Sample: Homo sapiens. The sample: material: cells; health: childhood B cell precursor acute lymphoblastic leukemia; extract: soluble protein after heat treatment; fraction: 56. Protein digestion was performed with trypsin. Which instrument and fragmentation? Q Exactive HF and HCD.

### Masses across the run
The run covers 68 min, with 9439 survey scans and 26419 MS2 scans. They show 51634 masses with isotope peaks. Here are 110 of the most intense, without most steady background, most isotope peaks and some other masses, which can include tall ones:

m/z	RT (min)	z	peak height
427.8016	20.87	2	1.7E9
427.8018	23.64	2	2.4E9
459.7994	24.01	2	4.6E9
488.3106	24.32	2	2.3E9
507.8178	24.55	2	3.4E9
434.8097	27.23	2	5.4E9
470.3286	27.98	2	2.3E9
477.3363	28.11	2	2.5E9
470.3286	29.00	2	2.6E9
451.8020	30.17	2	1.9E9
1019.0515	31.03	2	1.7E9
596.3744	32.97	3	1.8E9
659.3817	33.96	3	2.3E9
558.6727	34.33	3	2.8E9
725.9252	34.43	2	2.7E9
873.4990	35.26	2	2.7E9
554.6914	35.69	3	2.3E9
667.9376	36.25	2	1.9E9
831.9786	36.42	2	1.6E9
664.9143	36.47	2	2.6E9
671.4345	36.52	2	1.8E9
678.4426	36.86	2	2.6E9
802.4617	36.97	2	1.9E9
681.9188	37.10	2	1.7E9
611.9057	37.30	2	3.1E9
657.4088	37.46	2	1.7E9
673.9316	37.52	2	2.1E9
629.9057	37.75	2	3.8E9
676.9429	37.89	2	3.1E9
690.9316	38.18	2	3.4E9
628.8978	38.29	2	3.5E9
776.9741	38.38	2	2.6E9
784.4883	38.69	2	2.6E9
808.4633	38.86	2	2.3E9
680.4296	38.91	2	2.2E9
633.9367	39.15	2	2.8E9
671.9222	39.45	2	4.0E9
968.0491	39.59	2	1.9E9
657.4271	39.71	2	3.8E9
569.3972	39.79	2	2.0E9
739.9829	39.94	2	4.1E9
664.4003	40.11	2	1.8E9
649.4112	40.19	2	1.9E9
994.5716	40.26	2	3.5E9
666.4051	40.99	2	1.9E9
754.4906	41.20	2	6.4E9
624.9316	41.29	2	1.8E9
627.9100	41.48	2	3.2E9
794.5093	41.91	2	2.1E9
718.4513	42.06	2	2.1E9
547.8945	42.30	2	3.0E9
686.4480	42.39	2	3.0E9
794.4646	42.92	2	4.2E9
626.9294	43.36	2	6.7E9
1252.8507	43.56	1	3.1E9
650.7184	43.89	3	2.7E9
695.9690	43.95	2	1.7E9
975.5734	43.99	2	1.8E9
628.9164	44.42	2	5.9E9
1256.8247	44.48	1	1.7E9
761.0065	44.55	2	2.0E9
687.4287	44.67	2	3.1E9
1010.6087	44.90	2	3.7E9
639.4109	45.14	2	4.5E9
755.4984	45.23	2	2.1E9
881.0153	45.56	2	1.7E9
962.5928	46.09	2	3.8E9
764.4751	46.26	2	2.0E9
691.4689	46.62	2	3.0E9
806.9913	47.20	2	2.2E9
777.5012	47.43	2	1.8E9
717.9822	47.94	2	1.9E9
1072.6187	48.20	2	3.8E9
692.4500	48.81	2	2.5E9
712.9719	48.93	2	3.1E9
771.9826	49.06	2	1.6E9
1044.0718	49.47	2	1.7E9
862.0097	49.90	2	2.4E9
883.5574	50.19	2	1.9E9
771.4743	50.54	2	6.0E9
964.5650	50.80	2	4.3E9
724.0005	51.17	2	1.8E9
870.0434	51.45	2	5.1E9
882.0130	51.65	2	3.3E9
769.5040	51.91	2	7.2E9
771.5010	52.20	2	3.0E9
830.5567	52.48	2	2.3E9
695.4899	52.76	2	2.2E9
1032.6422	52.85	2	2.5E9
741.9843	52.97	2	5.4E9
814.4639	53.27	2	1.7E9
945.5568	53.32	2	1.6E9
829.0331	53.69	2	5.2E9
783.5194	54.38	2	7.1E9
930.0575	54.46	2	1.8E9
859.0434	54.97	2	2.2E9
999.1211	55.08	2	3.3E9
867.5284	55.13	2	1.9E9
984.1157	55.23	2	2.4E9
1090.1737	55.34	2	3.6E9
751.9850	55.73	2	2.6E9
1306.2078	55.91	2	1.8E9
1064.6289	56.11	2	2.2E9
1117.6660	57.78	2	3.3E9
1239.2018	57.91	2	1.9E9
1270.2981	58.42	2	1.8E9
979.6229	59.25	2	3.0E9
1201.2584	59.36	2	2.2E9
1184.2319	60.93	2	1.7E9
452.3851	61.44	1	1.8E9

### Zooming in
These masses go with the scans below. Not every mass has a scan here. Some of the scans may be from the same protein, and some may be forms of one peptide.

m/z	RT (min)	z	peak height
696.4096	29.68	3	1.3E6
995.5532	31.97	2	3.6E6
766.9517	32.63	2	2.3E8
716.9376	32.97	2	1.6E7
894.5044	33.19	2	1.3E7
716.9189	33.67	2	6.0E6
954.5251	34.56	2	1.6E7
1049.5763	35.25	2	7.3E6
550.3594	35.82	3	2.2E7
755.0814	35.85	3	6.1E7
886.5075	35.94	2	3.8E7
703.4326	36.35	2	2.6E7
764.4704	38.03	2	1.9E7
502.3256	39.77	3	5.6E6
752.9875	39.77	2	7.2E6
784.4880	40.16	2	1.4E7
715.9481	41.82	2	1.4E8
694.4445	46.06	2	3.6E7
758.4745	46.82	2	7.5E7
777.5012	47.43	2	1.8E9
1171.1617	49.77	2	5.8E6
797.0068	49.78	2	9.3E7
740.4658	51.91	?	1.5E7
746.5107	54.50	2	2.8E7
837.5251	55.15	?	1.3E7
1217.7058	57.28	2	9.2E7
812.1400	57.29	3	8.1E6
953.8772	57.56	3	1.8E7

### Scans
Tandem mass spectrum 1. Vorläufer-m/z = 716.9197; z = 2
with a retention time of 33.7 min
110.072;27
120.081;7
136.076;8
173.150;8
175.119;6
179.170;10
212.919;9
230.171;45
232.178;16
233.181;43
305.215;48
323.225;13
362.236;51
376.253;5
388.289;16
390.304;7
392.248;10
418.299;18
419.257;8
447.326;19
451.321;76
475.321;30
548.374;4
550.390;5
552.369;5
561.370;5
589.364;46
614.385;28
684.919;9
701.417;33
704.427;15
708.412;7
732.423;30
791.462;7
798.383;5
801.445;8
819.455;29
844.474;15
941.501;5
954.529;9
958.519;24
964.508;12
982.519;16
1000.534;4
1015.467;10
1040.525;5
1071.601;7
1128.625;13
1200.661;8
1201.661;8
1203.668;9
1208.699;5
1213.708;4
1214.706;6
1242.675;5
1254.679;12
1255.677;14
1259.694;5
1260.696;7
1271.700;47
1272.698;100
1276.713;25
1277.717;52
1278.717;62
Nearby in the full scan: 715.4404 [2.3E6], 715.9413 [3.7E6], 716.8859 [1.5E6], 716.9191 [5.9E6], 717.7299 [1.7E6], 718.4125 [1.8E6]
Fragment ions:
451.32 y1 +K[TMTpro]
614.39 y2 +Y
701.42 y3 +S
844.47 y4 +E[Methyl]
958.52 y5 +N
1071.60 y6 +I
362.24 b1 +[TMTpro]-G
475.32 b2 +I
589.36 b3 +N
732.42 b4 +E[Methyl]
819.46 b5 +S
982.52 b6 +Y
801.45 b5-18
964.51 b6-18
447.33 a2
561.37 a3
704.43 a4
791.46 a5
954.53 a6
708.41 precursor-17^2+
136.08 Y immonium
305.22 whole tag
Hits:
#1 [TMTpro]-GINE[Methyl]SYK[TMTpro] | fairly confident
Protein: Palmitoyl-protein thioesterase 1 (PPT1, P50897)

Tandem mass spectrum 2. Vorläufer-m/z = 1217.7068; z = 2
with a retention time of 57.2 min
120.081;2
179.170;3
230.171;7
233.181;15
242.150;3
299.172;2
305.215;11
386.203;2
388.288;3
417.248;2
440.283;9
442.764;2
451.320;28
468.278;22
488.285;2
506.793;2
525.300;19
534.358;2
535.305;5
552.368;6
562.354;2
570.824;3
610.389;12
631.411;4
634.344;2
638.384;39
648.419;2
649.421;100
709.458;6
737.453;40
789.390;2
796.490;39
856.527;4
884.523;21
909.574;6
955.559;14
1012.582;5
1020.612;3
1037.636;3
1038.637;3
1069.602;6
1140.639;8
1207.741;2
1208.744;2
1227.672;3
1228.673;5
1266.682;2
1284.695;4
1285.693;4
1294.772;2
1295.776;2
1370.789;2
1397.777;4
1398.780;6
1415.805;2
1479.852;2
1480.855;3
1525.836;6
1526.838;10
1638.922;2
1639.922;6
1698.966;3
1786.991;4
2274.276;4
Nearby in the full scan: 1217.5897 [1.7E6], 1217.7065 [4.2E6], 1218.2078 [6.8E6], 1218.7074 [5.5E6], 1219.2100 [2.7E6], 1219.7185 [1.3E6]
Fragment ions:
451.32 y1 +K[TMTpro]
552.37 y2 +T
649.42 y3 +P
796.49 y4 +F
909.57 y5 +I
1037.64 y6 +Q
1207.74 y8 +GL
1294.77 y9 +S
1479.85 y12 +GGA
468.28 b1 +[TMTpro]-Y
525.30 b2 +G
638.38 b3 +L
737.45 b4 +V
884.52 b5 +F
955.56 b6 +A
1012.58 b7 +G
1069.60 b8 +G
1140.64 b9 +A
1227.67 b10 +S
1284.70 b11 +G
1397.78 b12 +L
1525.84 b13 +Q
1638.92 b14 +I
534.36 y2-18
631.41 y3-18
1020.61 y6-17
1266.68 b11-18
440.28 a1
610.39 a3
709.46 a4
856.53 a5
242.15 int(LQ)
299.17 int(GLQ)
386.20 int(SGLQ)
417.25 int(GLVF)
120.08 F immonium
305.22 whole tag
1038.64 y6 M+1
1208.74 y8 M+1
1228.67 b10 M+1
1285.69 b11 M+1
1295.78 y9 M+1
1398.78 b12 M+1
1526.84 b13 M+1
Hits:
#1 [TMTpro]-YGLVFAGGASGLQIFPTK[TMTpro] | confident
Protein: Nuclear pore complex protein Nup214 (NUP214, P35658)

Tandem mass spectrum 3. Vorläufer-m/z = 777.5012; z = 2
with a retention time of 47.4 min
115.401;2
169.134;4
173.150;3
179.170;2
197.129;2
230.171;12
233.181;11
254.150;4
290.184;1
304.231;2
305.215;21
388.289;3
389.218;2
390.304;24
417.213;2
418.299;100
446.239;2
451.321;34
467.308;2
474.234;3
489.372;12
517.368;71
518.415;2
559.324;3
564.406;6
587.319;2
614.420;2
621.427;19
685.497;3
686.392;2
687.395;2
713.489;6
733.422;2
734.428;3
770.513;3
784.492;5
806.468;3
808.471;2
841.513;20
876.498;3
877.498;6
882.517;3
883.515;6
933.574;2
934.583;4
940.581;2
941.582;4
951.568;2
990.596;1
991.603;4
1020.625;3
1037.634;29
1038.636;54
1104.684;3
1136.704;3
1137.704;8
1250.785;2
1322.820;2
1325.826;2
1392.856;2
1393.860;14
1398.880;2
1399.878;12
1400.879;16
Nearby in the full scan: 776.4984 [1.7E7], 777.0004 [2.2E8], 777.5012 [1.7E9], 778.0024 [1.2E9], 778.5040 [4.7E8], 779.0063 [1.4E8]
Fragment ions:
451.32 y1 +K[TMTpro]
564.41 y2 +I
621.43 y3 +G
784.49 y4 +Y
841.51 y5 +G
940.58 y6 +V
1037.63 y7 +P
1136.70 y8 +V
418.30 b1 +[TMTpro]-L
517.37 b2 +V
614.42 b3 +P
713.49 b4 +V
770.51 b5 +G
933.57 b6 +Y
990.60 b7 +G
390.30 a1
489.37 a2
685.50 a4
169.13 int(VP-28)
197.13 int(VP)
254.15 int(PVG)
417.21 int(PVGY)
474.23 int(PVGYG)
587.32 int(PVGYGI)
305.22 whole tag
Hits:
#1 [TMTpro]-LVPVGYGIK[TMTpro] | confident
Protein: Elongation factor 1-beta (EEF1B2, P24534)

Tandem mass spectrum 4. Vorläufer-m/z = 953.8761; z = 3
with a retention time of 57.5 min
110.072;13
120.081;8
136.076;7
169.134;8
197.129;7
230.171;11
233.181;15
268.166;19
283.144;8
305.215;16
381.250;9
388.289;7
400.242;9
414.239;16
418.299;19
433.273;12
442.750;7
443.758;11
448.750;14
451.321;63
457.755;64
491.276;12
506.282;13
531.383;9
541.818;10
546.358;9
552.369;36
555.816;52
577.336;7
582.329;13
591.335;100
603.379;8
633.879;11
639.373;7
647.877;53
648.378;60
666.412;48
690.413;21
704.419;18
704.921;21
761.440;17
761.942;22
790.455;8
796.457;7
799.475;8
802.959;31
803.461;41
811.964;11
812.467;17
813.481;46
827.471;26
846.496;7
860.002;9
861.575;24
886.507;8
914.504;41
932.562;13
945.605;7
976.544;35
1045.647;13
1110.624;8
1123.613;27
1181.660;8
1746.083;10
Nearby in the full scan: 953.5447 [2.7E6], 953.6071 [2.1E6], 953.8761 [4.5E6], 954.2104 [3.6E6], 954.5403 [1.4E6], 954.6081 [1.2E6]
Fragment ions:
451.32 y1 +K[TMTpro]
552.37 y2 +T
666.41 y3 +N
813.48 y4 +F
976.54 y5 +Y
1123.61 y6 +F
433.27 b1 +[TMTpro]-Q
546.36 b2 +L
603.38 b3 +G
690.41 b4 +S
827.47 b5 +H
414.24 b5^2+
914.50 b6 +S
457.76 b6^2+
506.28 b7^2+ +P
1110.62 b8 +V
555.82 b8^2+
1181.66 b9 +A
591.34 b9^2+
647.88 b10^2+ +L
704.42 b11^2+ +L
761.44 b12^2+ +N
811.96 b13^2+ +T
796.46 y4-17
448.75 b6-18^2+
582.33 b9-18^2+
802.96 b13-18^2+
799.48 a5
886.51 a6
169.13 int(PV-28)
197.13 int(PV)
268.17 int(PVA)
381.25 int(PVAL)
110.07 H immonium
120.08 F immonium
136.08 Y immonium
305.22 whole tag
648.38 b10^2+ M+1
704.92 b11^2+ M+1
761.94 b12^2+ M+1
803.46 b13-18^2+ M+1
812.47 b13^2+ M+1
Hits:
#1 [TMTpro]-QLGSHSPVALLNTLFYFNTK[TMTpro] picked at isotope +1 | confident
Protein: Zinc finger MYM-type protein 2 (ZMYM2, Q9UBW7)

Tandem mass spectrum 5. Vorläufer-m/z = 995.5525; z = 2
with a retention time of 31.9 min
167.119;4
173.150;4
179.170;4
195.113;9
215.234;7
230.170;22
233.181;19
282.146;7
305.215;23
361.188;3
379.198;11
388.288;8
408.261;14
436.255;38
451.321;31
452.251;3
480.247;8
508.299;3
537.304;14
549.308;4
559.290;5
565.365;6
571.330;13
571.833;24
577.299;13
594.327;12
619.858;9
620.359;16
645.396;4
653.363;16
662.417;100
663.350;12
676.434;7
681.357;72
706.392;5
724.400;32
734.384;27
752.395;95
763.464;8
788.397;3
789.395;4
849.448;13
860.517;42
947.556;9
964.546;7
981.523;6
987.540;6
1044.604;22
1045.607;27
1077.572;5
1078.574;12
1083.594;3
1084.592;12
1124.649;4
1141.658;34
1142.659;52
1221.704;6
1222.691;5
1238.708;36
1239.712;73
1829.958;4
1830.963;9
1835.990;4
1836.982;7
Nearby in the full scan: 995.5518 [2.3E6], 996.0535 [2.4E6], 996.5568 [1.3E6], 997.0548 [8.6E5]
Fragment ions:
451.32 y1 +K[TMTpro]
565.37 y2 +N
662.42 y3 +P
763.46 y4 +T
860.52 y5 +P
947.56 y6 +S
1044.60 y7 +P
1141.66 y8 +P
571.33 y8^2+
1238.71 y9 +P
619.86 y9^2+
436.26 b1 +[TMTpro]-M
537.30 b2 +T
594.33 b3 +G
681.36 b4 +S
752.40 b5 +A
849.45 b6 +P
645.40 y3-17
663.35 b4-18
734.38 b5-18
408.26 a1
653.36 a4
724.40 a5
167.12 int(PP-28)
195.11 int(PP)
282.15 int(PPS)
379.20 int(PPPS)
480.25 int(PPSPT)
577.30 int(PPPSPT)
305.22 whole tag
1045.61 y7 M+1
Hits:
#1 [TMTpro]-MTGSAPPPSPTPNK[TMTpro] | confident
Protein: Zinc finger MYM-type protein 2 (ZMYM2, Q9UBW7)

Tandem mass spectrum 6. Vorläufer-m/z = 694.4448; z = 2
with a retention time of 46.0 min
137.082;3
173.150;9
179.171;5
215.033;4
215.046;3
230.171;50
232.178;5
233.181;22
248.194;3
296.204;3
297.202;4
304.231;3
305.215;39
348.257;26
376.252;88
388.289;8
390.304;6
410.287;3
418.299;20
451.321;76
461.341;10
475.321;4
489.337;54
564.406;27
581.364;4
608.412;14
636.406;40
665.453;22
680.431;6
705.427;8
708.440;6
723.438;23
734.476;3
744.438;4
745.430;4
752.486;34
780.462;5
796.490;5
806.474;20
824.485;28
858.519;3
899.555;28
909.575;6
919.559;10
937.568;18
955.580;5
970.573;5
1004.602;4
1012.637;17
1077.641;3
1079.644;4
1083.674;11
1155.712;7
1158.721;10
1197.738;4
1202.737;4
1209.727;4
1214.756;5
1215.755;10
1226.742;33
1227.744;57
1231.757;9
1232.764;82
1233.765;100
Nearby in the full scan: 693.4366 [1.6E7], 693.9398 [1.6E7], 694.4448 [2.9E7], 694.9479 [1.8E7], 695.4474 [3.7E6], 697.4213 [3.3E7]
Fragment ions:
451.32 y1 +K[TMTpro]
564.41 y2 +L
665.45 y3 +T
752.49 y4 +S
899.56 y5 +F
1012.64 y6 +L
376.25 b1 +[TMTpro]-A
489.34 b2 +L
636.41 b3 +F
723.44 b4 +S
824.49 b5 +T
937.57 b6 +L
734.48 y4-18
705.43 b4-18
806.47 b5-18
919.56 b6-18
348.26 a1
461.34 a2
608.41 a3
796.49 a5
909.58 a6
305.22 whole tag
Hits:
#1 [TMTpro]-ALFSTLK[TMTpro] | confident
Protein: Tumor necrosis factor alpha-induced protein 3 (TNFAIP3, P21580)

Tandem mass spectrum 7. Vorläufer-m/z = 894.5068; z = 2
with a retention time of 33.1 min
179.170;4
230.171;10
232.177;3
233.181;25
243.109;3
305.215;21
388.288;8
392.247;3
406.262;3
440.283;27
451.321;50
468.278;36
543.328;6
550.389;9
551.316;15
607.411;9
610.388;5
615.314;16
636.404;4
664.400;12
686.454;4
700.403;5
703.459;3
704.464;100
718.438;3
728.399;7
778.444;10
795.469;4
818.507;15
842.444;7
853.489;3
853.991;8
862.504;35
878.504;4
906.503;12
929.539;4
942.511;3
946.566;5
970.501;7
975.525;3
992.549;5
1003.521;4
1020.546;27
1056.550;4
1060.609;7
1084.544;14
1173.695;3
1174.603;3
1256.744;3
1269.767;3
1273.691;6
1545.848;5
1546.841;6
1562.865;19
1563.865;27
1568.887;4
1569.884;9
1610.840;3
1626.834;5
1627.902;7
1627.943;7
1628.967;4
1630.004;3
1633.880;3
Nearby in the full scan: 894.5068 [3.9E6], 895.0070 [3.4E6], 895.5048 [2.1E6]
Fragment ions:
451.32 y1 +K[TMTpro]
550.39 y2 +V
607.41 y3 +G
704.46 y4 +P
818.51 y5 +N
946.57 y6 +Q
1060.61 y7 +N
1173.70 y8 +I
468.28 b1 +[TMTpro]-Y
615.31 b2 +M[Oxidation]
728.40 b3 +I
842.44 b4 +N
970.50 b5 +Q
1084.54 b6 +N
686.45 y4-18
929.54 y6-17
551.32 b2-64
664.40 b3-64
778.44 b4-64
906.50 b5-64
1020.55 b6-64
1273.69 b9-64
440.28 a1
700.40 a3
942.51 a5
1056.55 a6
862.50 precursor-64^2+
243.11 int(NQ)
305.22 whole tag
Hits:
#1 [TMTpro]-YM[Oxidation]INQNPGVK[TMTpro] | confident
Protein: Nuclear pore complex protein Nup214 (NUP214, P35658)

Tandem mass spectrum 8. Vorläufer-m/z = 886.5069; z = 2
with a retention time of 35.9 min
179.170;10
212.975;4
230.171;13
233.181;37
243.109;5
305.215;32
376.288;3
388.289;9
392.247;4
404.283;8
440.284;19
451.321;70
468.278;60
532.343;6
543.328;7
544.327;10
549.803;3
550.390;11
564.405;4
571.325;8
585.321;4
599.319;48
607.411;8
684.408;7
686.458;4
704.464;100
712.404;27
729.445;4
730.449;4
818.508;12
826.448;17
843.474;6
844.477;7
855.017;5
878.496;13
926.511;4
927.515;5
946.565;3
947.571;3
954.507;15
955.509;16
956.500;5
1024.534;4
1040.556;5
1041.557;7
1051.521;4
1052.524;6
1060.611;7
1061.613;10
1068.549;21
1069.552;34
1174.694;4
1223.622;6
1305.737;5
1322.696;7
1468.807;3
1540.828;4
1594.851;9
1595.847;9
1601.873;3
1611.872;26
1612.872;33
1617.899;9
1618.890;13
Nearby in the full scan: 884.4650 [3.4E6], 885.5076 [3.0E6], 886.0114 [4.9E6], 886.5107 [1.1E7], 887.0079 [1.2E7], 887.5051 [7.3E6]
Against scan 7, the neutral mass is about 16.00 Da lighter. Shared peaks include scan 7's b1, y1, y2, y3, y4, y5, y6 and y7. Moved by the same mass: that scan's b2 to 599.32, b3 to 712.40, b4 to 826.45, b5 to 954.51, b6 to 1068.55.
Fragment ions:
451.32 y1 +K[TMTpro]
550.39 y2 +V
607.41 y3 +G
704.46 y4 +P
818.51 y5 +N
946.57 y6 +Q
1060.61 y7 +N
468.28 b1 +[TMTpro]-Y
599.32 b2 +M
712.40 b3 +I
826.45 b4 +N
954.51 b5 +Q
1068.55 b6 +N
686.46 y4-18
1051.52 b6-17
440.28 a1
571.33 a2
684.41 a3
926.51 a5
1040.56 a6
243.11 int(NQ)
305.22 whole tag
947.57 y6 M+1
955.51 b5 M+1
1061.61 y7 M+1
Hits:
#1 [TMTpro]-YMINQNPGVK[TMTpro] | confident
Protein: Nuclear pore complex protein Nup214 (NUP214, P35658)

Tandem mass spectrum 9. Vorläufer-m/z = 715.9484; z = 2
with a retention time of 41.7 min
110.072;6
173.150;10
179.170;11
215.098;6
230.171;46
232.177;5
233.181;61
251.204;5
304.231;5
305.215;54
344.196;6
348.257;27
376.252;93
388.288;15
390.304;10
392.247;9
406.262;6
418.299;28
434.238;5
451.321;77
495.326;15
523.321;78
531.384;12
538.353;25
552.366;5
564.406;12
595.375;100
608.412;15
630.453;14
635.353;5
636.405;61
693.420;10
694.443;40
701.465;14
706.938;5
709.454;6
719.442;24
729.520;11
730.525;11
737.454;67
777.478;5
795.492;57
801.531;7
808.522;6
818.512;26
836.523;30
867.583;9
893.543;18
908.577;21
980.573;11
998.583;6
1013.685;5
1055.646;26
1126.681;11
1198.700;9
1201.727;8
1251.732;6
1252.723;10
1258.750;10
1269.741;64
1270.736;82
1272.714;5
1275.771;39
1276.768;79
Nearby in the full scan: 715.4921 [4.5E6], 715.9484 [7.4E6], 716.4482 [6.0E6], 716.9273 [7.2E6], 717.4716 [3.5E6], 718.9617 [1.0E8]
Fragment ions: none
Hits: unknown

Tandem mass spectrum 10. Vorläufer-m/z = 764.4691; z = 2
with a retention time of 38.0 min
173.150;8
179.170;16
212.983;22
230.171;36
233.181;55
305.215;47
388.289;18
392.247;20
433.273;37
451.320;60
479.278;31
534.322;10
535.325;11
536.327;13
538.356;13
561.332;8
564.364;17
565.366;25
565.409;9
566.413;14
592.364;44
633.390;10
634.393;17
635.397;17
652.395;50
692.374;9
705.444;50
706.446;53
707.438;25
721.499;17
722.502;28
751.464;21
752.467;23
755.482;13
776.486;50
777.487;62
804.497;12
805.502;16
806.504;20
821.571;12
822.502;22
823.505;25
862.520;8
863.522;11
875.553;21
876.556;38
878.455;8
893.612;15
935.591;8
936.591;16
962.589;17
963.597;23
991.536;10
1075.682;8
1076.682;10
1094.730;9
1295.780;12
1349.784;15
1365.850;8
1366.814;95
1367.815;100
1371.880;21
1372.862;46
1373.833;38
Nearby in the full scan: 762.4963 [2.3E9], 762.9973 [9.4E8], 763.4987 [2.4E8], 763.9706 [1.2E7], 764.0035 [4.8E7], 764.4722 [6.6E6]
Fragment ions:
451.32 y1 +K[TMTpro]
565.37 y2 +N
652.40 y3 +S
751.46 y4 +V
822.50 y5 +A
935.59 y6 +L
392.25 b1 +[TMTpro]-S
479.28 b2 +S
592.36 b3 +L
705.44 b4 +L
776.49 b5 +A
875.55 b6 +V
962.59 b7 +S
804.50 y5-18
564.36 a3
305.22 whole tag
706.45 b4 M+1
752.47 y4 M+1
777.49 b5 M+1
805.50 y5-18 M+1
823.51 y5 M+1
876.56 b6 M+1
936.59 y6 M+1
963.60 b7 M+1
Hits:
#1 [TMTpro]-SSLLAVSNK[TMTpro] picked at isotope +1 | fairly confident
Protein: Nuclear pore complex protein Nup214 (NUP214, P35658)

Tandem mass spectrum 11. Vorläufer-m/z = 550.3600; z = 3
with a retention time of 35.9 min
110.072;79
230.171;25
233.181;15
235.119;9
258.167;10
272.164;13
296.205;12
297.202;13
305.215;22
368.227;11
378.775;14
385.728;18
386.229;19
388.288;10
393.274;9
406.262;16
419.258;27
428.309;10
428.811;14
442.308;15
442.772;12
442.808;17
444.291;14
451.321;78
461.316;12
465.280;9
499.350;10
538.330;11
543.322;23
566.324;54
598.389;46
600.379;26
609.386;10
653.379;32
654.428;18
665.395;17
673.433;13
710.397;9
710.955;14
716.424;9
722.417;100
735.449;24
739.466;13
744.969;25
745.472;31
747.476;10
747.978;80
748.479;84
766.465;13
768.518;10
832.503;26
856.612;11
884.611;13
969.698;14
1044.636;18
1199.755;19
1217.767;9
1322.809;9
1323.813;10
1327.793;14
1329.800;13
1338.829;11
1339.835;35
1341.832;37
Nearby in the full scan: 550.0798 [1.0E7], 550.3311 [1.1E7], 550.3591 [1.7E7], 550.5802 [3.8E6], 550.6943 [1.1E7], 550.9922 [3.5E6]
Fragment ions:
451.32 y1 +K[TMTpro]
653.38 y3 +SD
766.47 y4 +I
461.32 b1 +[TMTpro]-R
442.31 b5^2+
654.43 b3-17
305.22 whole tag
Hits:
#1 [TMTpro]-RPIIVISDK[TMTpro] | fairly confident
Protein: Tumor necrosis factor alpha-induced protein 3 (TNFAIP3, P21580)
Probable co-eluting peptide: [TMTpro]-NFVGPPHFK[TMTpro], charge 3, m/z 550.99; its peaks: b2 566.32, y2 598.39, b3 665.40, b4 722.42, y3 735.45, y4 832.50

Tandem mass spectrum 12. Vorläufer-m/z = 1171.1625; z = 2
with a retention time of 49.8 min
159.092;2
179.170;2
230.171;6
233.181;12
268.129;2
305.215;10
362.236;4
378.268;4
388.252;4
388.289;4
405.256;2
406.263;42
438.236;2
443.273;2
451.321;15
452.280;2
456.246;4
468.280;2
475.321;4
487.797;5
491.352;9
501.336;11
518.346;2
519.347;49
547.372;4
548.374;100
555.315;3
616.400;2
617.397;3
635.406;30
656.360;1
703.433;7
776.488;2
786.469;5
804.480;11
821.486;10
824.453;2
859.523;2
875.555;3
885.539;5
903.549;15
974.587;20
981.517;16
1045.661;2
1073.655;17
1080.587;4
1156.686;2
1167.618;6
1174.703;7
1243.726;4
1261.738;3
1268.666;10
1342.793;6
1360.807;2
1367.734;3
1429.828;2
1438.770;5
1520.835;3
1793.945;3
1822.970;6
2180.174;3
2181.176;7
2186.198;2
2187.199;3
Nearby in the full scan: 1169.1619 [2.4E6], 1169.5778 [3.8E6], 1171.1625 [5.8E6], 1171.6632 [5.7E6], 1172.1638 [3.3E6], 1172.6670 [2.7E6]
Fragment ions:
451.32 y1 +K[TMTpro]
548.37 y2 +P
635.41 y3 +S
821.49 y4 +W
981.52 y5 +C[Carbamidomethyl]
1080.59 y6 +V
1167.62 y7 +S
1268.67 y8 +T
1367.73 y9 +V
1438.77 y10 +A
1822.97 y14
406.26 b1 +[TMTpro]-T
519.35 b2 +L
616.40 b3 +P
703.43 b4 +S
804.48 b5 +T
903.55 b6 +V
974.59 b7 +A
1073.66 b8 +V
1174.70 b9 +T
1261.74 b10 +S
1360.81 b11 +V
1520.84 b12 +C[Carbamidomethyl]
1793.95 b14 +WS
617.40 y3-18
501.34 b2-18
786.47 b5-18
885.54 b6-18
1156.69 b9-18
1243.73 b10-18
1342.79 b11-18
378.27 a1
491.35 a2
776.49 a5
875.56 a6
1045.66 a8
456.25 int(PSTVA)
555.32 int(PSTVAV)
159.09 W immonium
305.22 whole tag
Hits:
#1 [TMTpro]-TLPSTVAVTSVC[Carbamidomethyl]WSPK[TMTpro] | confident
Protein: Nuclear pore complex protein Nup214 (NUP214, P35658)

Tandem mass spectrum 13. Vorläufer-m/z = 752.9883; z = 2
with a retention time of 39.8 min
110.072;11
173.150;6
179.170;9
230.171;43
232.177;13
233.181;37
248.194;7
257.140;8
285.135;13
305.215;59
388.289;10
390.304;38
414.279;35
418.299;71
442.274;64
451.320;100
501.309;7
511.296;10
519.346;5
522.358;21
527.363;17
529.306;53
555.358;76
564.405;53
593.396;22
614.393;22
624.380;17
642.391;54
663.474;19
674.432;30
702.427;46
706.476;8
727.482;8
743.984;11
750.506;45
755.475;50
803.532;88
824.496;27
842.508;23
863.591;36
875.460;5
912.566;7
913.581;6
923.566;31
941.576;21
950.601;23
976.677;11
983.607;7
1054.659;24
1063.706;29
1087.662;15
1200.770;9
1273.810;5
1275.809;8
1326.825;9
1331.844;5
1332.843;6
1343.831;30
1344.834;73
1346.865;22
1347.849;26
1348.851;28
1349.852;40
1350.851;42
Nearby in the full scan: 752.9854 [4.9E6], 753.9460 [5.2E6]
Fragment ions:
451.32 y1 +K[TMTpro]
564.41 y2 +L
663.47 y3 +V
750.51 y4 +S
863.59 y5 +L
976.68 y6 +I
1063.71 y7 +S
442.27 b1 +[TMTpro]-H
529.31 b2 +S
642.39 b3 +I
755.48 b4 +L
842.51 b5 +S
941.58 b6 +V
1054.66 b7 +L
511.30 b2-18
624.38 b3-18
824.50 b5-18
923.57 b6-18
414.28 a1
501.31 a2
614.39 a3
727.48 a4
913.58 a6
743.98 precursor-18^2+
110.07 H immonium
305.22 whole tag
Hits:
#1 [TMTpro]-HSILSVLK[TMTpro] | confident
Protein: NAD(P)H-hydrate epimerase (NAXE, Q8NCW5)

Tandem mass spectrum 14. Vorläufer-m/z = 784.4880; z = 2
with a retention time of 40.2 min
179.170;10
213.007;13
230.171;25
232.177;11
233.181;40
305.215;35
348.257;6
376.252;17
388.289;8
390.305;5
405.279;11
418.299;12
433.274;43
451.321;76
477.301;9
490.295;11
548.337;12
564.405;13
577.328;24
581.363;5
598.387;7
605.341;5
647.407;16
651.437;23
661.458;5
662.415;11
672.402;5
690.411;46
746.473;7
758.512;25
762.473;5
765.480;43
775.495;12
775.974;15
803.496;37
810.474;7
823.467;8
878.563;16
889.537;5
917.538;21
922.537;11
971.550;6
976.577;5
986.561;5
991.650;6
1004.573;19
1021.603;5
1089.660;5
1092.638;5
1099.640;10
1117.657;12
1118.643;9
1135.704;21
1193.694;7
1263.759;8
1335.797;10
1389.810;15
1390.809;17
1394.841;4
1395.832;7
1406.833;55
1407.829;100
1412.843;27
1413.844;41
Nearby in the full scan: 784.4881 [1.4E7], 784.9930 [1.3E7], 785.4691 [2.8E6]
Fragment ions:
451.32 y1 +K[TMTpro]
564.41 y2 +L
651.44 y3 +S
765.48 y4 +N
878.56 y5 +I
991.65 y6 +L
1135.70 y8 +GS
433.27 b1 +[TMTpro]-Q
490.30 b2 +G
577.33 b3 +S
690.41 b4 +L
803.50 b5 +I
917.54 b6 +N
1004.57 b7 +S
1117.66 b8 +L
672.40 b4-18
986.56 b7-18
1099.64 b8-18
405.28 a1
662.42 a4
976.58 a7
1089.66 a8
775.97 precursor-17^2+
305.22 whole tag
Hits:
#1 [TMTpro]-QGSLINSLK[TMTpro] | confident
Protein: Nuclear pore complex protein Nup214 (NUP214, P35658)

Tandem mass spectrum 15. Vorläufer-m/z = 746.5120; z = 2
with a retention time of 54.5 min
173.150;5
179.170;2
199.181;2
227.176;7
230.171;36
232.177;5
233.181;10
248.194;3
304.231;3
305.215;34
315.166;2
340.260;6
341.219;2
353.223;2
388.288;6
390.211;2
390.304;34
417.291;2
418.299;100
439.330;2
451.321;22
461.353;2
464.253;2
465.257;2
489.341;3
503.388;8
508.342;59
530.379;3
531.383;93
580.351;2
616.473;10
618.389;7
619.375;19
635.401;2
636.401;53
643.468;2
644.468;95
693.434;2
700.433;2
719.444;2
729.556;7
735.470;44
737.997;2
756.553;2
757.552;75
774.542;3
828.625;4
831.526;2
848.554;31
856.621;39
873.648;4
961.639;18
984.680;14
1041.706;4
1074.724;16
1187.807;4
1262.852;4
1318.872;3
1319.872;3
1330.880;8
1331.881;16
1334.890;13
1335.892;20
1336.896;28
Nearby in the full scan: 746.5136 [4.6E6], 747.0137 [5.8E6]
Fragment ions:
451.32 y1 +K[TMTpro]
508.34 y2 +G
636.40 y3 +Q
735.47 y4 +V
848.55 y5 +L
961.64 y6 +L
1074.72 y7 +L
418.30 b1 +[TMTpro]-L
531.38 b2 +L
644.47 b3 +L
757.55 b4 +L
856.62 b5 +V
984.68 b6 +Q
1041.71 b7 +G
618.39 y3-18
619.38 y3-17
831.53 y5-17
390.30 a1
503.39 a2
616.47 a3
729.56 a4
828.63 a5
738.00 precursor-17^2+
199.18 int(LL-28)
227.18 int(LL)
340.26 int(LLL)
341.22 int(LVQ)
439.33 int(LLLV)
305.22 whole tag
Hits:
#1 [TMTpro]-LLLLVQGK[TMTpro] | confident
Protein: Nucleolar protein 3 (NOL3, O60936)

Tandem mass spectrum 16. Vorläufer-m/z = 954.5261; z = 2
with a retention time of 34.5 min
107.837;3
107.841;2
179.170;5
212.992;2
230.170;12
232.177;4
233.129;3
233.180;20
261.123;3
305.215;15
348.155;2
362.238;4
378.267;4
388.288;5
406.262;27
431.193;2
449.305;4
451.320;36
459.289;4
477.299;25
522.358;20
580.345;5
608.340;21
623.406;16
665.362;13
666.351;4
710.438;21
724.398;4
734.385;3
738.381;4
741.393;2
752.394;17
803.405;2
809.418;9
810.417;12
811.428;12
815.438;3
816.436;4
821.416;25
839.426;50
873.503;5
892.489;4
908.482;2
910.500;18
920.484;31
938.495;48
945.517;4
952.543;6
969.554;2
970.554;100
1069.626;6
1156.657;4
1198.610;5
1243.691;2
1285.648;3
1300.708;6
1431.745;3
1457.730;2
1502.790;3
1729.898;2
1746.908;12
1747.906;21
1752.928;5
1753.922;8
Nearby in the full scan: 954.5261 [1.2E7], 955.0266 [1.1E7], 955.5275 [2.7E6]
Fragment ions:
451.32 y1 +K[TMTpro]
522.36 y2 +A
623.41 y3 +T
710.44 y4 +S
873.50 y5 +Y
970.55 y6 +P
1069.63 y7 +V
1156.66 y8 +S
1243.69 y9 +S
1300.71 y10 +G
1431.75 y11 +M
1502.79 y12 +A
406.26 b1 +[TMTpro]-T
477.30 b2 +A
608.34 b3 +M
665.36 b4 +G
752.39 b5 +S
839.43 b6 +S
938.50 b7 +V
1198.61 b9 +PY
1285.65 b10 +S
1457.73 b12 +TA
952.54 y6-18
459.29 b2-18
734.39 b5-18
821.42 b6-18
920.48 b7-18
378.27 a1
449.31 a2
580.35 a3
724.40 a5
811.43 a6
910.50 a7
945.52 precursor-18^2+
233.13 int(PY-28)
261.12 int(PY)
348.16 int(PYS)
305.22 whole tag
Hits:
#1 [TMTpro]-TAMGSSVPYSTAK[TMTpro] | confident
Protein: Nuclear pore complex protein Nup214 (NUP214, P35658)

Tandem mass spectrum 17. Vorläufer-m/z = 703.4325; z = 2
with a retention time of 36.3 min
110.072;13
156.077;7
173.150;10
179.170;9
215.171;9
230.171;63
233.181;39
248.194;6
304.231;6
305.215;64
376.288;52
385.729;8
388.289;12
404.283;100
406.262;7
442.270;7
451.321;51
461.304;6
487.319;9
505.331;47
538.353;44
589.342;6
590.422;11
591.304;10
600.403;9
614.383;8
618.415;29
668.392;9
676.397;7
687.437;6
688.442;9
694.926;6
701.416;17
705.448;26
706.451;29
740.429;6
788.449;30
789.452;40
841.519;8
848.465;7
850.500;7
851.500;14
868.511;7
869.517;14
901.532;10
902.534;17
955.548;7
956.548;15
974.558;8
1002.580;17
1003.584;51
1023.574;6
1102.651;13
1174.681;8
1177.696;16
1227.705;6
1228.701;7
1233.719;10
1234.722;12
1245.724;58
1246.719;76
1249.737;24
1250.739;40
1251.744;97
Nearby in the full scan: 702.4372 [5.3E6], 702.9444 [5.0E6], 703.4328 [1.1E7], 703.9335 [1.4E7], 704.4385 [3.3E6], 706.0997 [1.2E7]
Fragment ions:
451.32 y1 +K[TMTpro]
538.35 y2 +S
701.42 y3 +Y
788.45 y4 +S
901.53 y5 +L
1002.58 y6 +T
404.28 b1 +[TMTpro]-V
505.33 b2 +T
618.42 b3 +L
705.45 b4 +S
868.51 b5 +Y
955.55 b6 +S
487.32 b2-18
600.40 b3-18
687.44 b4-18
850.50 b5-18
376.29 a1
590.42 a3
305.22 whole tag
Hits:
#1 [TMTpro]-VTLSYSK[TMTpro] | confident
Protein: WASH complex subunit 2C (WASHC2C, Q9Y4E1)

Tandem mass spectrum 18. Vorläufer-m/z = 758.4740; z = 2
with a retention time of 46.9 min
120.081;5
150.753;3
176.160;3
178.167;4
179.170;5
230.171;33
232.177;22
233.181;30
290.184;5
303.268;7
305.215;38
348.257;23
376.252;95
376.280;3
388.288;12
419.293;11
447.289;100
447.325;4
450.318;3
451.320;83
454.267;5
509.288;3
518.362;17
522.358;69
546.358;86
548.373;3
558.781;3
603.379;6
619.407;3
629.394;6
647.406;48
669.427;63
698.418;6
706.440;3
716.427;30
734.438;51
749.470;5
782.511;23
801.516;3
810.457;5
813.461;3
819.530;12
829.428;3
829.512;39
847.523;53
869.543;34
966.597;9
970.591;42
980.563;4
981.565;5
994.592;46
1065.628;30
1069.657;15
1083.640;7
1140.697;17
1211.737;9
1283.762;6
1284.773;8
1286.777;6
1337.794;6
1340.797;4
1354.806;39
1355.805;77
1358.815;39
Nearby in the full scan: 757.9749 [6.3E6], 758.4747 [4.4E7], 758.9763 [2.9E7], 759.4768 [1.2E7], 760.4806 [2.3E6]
Fragment ions:
451.32 y1 +K[TMTpro]
522.36 y2 +A
669.43 y3 +F
782.51 y4 +L
869.54 y5 +S
970.59 y6 +T
1069.66 y7 +V
1140.70 y8 +A
376.25 b1 +[TMTpro]-A
447.29 b2 +A
546.36 b3 +V
647.41 b4 +T
734.44 b5 +S
847.52 b6 +L
994.59 b7 +F
1065.63 b8 +A
629.39 b4-18
716.43 b5-18
829.51 b6-18
348.26 a1
419.29 a2
518.36 a3
619.41 a4
706.44 a5
819.53 a6
966.60 a7
749.47 precursor-18^2+
120.08 F immonium
305.22 whole tag
Hits:
#1 [TMTpro]-AAVTSLFAK[TMTpro] | confident
Protein: Hemoglobin fetal subunit beta (P02081, Bos taurus) (or a close relative), a common contaminant

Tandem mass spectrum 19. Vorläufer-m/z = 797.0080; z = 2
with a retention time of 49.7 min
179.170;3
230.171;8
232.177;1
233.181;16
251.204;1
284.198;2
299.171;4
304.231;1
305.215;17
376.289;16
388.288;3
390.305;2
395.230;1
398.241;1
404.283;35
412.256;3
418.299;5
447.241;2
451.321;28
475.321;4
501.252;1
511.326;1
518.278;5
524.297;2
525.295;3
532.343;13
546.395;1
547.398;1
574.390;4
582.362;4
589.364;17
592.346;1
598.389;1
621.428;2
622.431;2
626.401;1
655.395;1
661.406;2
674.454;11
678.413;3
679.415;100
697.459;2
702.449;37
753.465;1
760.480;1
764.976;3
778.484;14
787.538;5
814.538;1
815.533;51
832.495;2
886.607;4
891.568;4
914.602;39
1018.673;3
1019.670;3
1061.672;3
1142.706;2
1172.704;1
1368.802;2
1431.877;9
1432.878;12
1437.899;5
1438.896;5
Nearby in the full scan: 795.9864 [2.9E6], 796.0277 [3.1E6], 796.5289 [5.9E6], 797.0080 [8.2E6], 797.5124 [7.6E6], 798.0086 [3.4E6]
Fragment ions:
451.32 y1 +K[TMTpro]
582.36 y2 +M
679.42 y3 +P
778.48 y4 +V
891.57 y5 +L
1061.67 y7 +GL
404.28 b1 +[TMTpro]-V
532.34 b2 +Q
589.36 b3 +G
702.45 b4 +L
815.53 b5 +L
914.60 b6 +V
1142.71 b8 +PM
661.41 y3-18
1172.70 y8-17
376.29 a1
674.45 a4
787.54 a5
886.61 a6
284.20 int(GLL)
299.17 int(QGL)
412.26 int(QGLL)
305.22 whole tag
Hits:
#1 [TMTpro]-VQGLLVPMK[TMTpro] | confident
Protein: Nuclear pore complex protein Nup214 (NUP214, P35658)

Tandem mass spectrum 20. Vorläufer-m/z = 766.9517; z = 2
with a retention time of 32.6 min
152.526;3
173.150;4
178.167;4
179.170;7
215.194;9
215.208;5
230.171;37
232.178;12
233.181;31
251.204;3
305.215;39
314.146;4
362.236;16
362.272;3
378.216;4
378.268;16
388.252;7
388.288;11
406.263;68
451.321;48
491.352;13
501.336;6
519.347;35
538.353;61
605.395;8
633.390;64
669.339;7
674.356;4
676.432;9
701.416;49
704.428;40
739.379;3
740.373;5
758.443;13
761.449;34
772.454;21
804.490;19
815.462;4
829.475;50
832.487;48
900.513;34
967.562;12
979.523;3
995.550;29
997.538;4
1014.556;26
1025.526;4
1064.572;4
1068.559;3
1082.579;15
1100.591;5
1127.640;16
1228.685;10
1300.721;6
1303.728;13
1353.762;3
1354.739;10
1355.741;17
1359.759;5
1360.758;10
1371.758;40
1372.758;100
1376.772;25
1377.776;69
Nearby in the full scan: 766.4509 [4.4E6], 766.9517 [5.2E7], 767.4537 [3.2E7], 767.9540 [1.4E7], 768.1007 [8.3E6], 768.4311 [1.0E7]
Fragment ions:
451.32 y1 +K[TMTpro]
538.35 y2 +S
701.42 y3 +Y
772.45 y4 +A
829.48 y5 +G
900.51 y6 +A
1014.56 y7 +N
1127.64 y8 +L
406.26 b1 +[TMTpro]-T
519.35 b2 +L
633.39 b3 +N
704.43 b4 +A
761.45 b5 +G
832.49 b6 +A
995.55 b7 +Y
1082.58 b8 +S
378.22 y4-17^2+
997.54 y7-17
501.34 b2-18
815.46 b6-17
1064.57 b8-18
378.27 a1
491.35 a2
605.40 a3
676.43 a4
804.49 a6
967.56 a7
758.44 precursor-17^2+
314.15 int(NAGA)
305.22 whole tag
Hits:
#1 [TMTpro]-TLNAGAYSK[TMTpro] | confident
Protein: Palmitoyl-protein thioesterase 1 (PPT1, P50897)

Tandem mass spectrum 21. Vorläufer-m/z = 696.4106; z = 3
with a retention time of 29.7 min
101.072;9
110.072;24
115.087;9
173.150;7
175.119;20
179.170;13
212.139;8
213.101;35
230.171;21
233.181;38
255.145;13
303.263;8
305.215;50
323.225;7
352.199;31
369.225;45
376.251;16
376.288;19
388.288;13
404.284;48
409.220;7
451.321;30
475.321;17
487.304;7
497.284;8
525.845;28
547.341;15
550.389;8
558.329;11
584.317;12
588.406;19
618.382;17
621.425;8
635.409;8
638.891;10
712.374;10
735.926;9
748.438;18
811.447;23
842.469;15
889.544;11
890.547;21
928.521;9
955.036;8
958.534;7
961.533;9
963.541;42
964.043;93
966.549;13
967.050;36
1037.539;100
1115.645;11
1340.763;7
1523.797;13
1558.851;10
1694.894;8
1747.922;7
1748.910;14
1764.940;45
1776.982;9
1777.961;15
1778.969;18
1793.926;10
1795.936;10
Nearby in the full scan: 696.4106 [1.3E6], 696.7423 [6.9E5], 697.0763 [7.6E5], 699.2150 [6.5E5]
Fragment ions:
175.12 y1 +R
369.23 y3 +PP
497.28 y4 +Q
584.32 y5 +S
712.37 y6 +Q
811.45 y7 +V
1037.54 y9 +PE
842.47 y12^2+ +E[Methyl]AK[TMTpro]
404.28 b1 +[TMTpro]-V
547.34 b2 +E[Methyl]
618.38 b3 +A
525.85 b4^2+ +K[TMTpro]
638.89 b6^2+ +PE
255.15 y2-17
352.20 y3-17
376.29 a1
101.07 Q immonium
305.22 whole tag
Hits:
#1 [TMTpro]-VE[Methyl]AK[TMTpro]PEVQSQPPR | fairly confident
Protein: Ras GTPase-activating protein-binding protein 2 (G3BP2, Q9UN86)

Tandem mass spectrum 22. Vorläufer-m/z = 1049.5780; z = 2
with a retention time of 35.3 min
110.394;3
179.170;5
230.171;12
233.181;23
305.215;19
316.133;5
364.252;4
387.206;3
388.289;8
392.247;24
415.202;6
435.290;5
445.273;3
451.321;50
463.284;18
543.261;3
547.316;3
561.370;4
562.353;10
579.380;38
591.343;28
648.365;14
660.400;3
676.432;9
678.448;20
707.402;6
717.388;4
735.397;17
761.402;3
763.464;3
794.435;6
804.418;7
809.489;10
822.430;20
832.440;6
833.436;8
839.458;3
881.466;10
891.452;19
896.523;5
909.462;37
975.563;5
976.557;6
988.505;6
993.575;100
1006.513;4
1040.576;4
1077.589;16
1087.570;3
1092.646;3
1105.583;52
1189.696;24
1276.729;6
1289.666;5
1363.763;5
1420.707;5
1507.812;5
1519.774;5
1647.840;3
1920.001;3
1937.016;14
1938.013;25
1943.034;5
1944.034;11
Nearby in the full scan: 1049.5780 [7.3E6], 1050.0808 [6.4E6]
Fragment ions:
451.32 y1 +K[TMTpro]
579.38 y2 +Q
678.45 y3 +V
809.49 y4 +M
896.52 y5 +S
993.58 y6 +P
1092.65 y7 +V
1189.70 y8 +P
1276.73 y9 +S
1363.76 y10 +S
1507.81 y12 +GS
392.25 b1 +[TMTpro]-S
463.28 b2 +A
591.34 b3 +Q
648.37 b4 +G
735.40 b5 +S
822.43 b6 +S
909.46 b7 +S
1006.51 b8 +P
1105.58 b9 +V
1289.67 b11 +PS
1420.71 b12 +M
1519.77 b13 +V
1647.84 b14 +Q
561.37 y2-18
562.35 y2-17
975.56 y6-18
976.56 y6-17
445.27 b2-18
717.39 b5-18
804.42 b6-18
891.45 b7-18
988.51 b8-18
1087.57 b9-18
364.25 a1
435.29 a2
707.40 a5
794.44 a6
881.47 a7
1077.59 a9
1040.58 precursor-18^2+
316.13 int(PSM)
415.20 int(VPSM)
543.26 int(PSMVQ)
305.22 whole tag
Hits:
#1 [TMTpro]-SAQGSSSPVPSMVQK[TMTpro] | confident
Protein: Nuclear pore complex protein Nup214 (NUP214, P35658)

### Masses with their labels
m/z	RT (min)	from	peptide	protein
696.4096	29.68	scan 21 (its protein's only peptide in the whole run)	[TMTpro]-VE[Methyl]AK[TMTpro]PEVQSQPPR	G3BP2 (rests on one peptide)
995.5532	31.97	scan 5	[TMTpro]-MTGSAPPPSPTPNK[TMTpro]	ZMYM2
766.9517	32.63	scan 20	[TMTpro]-TLNAGAYSK[TMTpro]	PPT1
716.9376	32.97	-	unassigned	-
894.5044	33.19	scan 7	[TMTpro]-YM[Oxidation]INQNPGVK[TMTpro]	NUP214
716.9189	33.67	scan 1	[TMTpro]-GINE[Methyl]SYK[TMTpro]	PPT1
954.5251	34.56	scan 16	[TMTpro]-TAMGSSVPYSTAK[TMTpro]	NUP214
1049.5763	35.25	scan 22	[TMTpro]-SAQGSSSPVPSMVQK[TMTpro]	NUP214
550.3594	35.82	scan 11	[TMTpro]-RPIIVISDK[TMTpro]	TNFAIP3
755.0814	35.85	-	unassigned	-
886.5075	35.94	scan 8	[TMTpro]-YMINQNPGVK[TMTpro]	NUP214
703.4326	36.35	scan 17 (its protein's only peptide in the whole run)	[TMTpro]-VTLSYSK[TMTpro]	WASHC2C (rests on one peptide)
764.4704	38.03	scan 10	[TMTpro]-SSLLAVSNK[TMTpro] picked at isotope +1	NUP214
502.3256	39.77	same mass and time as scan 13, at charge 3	[TMTpro]-HSILSVLK[TMTpro]	NAXE
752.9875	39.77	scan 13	[TMTpro]-HSILSVLK[TMTpro]	NAXE
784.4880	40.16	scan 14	[TMTpro]-QGSLINSLK[TMTpro]	NUP214
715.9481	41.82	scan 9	unassigned	-
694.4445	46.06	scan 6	[TMTpro]-ALFSTLK[TMTpro]	TNFAIP3
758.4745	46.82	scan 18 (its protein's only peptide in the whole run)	[TMTpro]-AAVTSLFAK[TMTpro]	Hemoglobin fetal subunit beta (P02081) of Bos taurus (or a close relative), a contaminant (rests on one peptide)
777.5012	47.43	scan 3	[TMTpro]-LVPVGYGIK[TMTpro]	EEF1B2
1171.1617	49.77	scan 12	[TMTpro]-TLPSTVAVTSVC[Carbamidomethyl]WSPK[TMTpro]	NUP214
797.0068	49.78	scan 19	[TMTpro]-VQGLLVPMK[TMTpro]	NUP214
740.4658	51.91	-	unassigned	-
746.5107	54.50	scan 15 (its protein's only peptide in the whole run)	[TMTpro]-LLLLVQGK[TMTpro]	NOL3 (rests on one peptide)
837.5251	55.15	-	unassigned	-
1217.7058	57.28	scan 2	[TMTpro]-YGLVFAGGASGLQIFPTK[TMTpro]	NUP214
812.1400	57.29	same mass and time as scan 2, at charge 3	[TMTpro]-YGLVFAGGASGLQIFPTK[TMTpro]	NUP214
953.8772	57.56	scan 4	[TMTpro]-QLGSHSPVALLNTLFYFNTK[TMTpro] picked at isotope +1	ZMYM2

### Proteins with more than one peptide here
- Scans 1 and 20: 2 peptides of Palmitoyl-protein thioesterase 1 (PPT1, P50897). These scans cover residues 166-174 and 210-216 of its 306 residues.
- Scans 2, 7, 8, 10, 12, 14, 16, 19 and 22: 8 peptides of Nuclear pore complex protein Nup214 (NUP214, P35658). These scans cover residues 39-65, 84-92, 188-203, 402-411, 651-665, 1137-1149 and 1165-1173 of its 2090 residues.
- Scans 4 and 5: 2 peptides of Zinc finger MYM-type protein 2 (ZMYM2, Q9UBW7). These scans cover residues 830-843 and 1206-1225 of its 1377 residues.
- Scans 6 and 11: 2 peptides of Tumor necrosis factor alpha-induced protein 3 (TNFAIP3, P21580). These scans cover residues 125-131 and 205-213 of its 790 residues.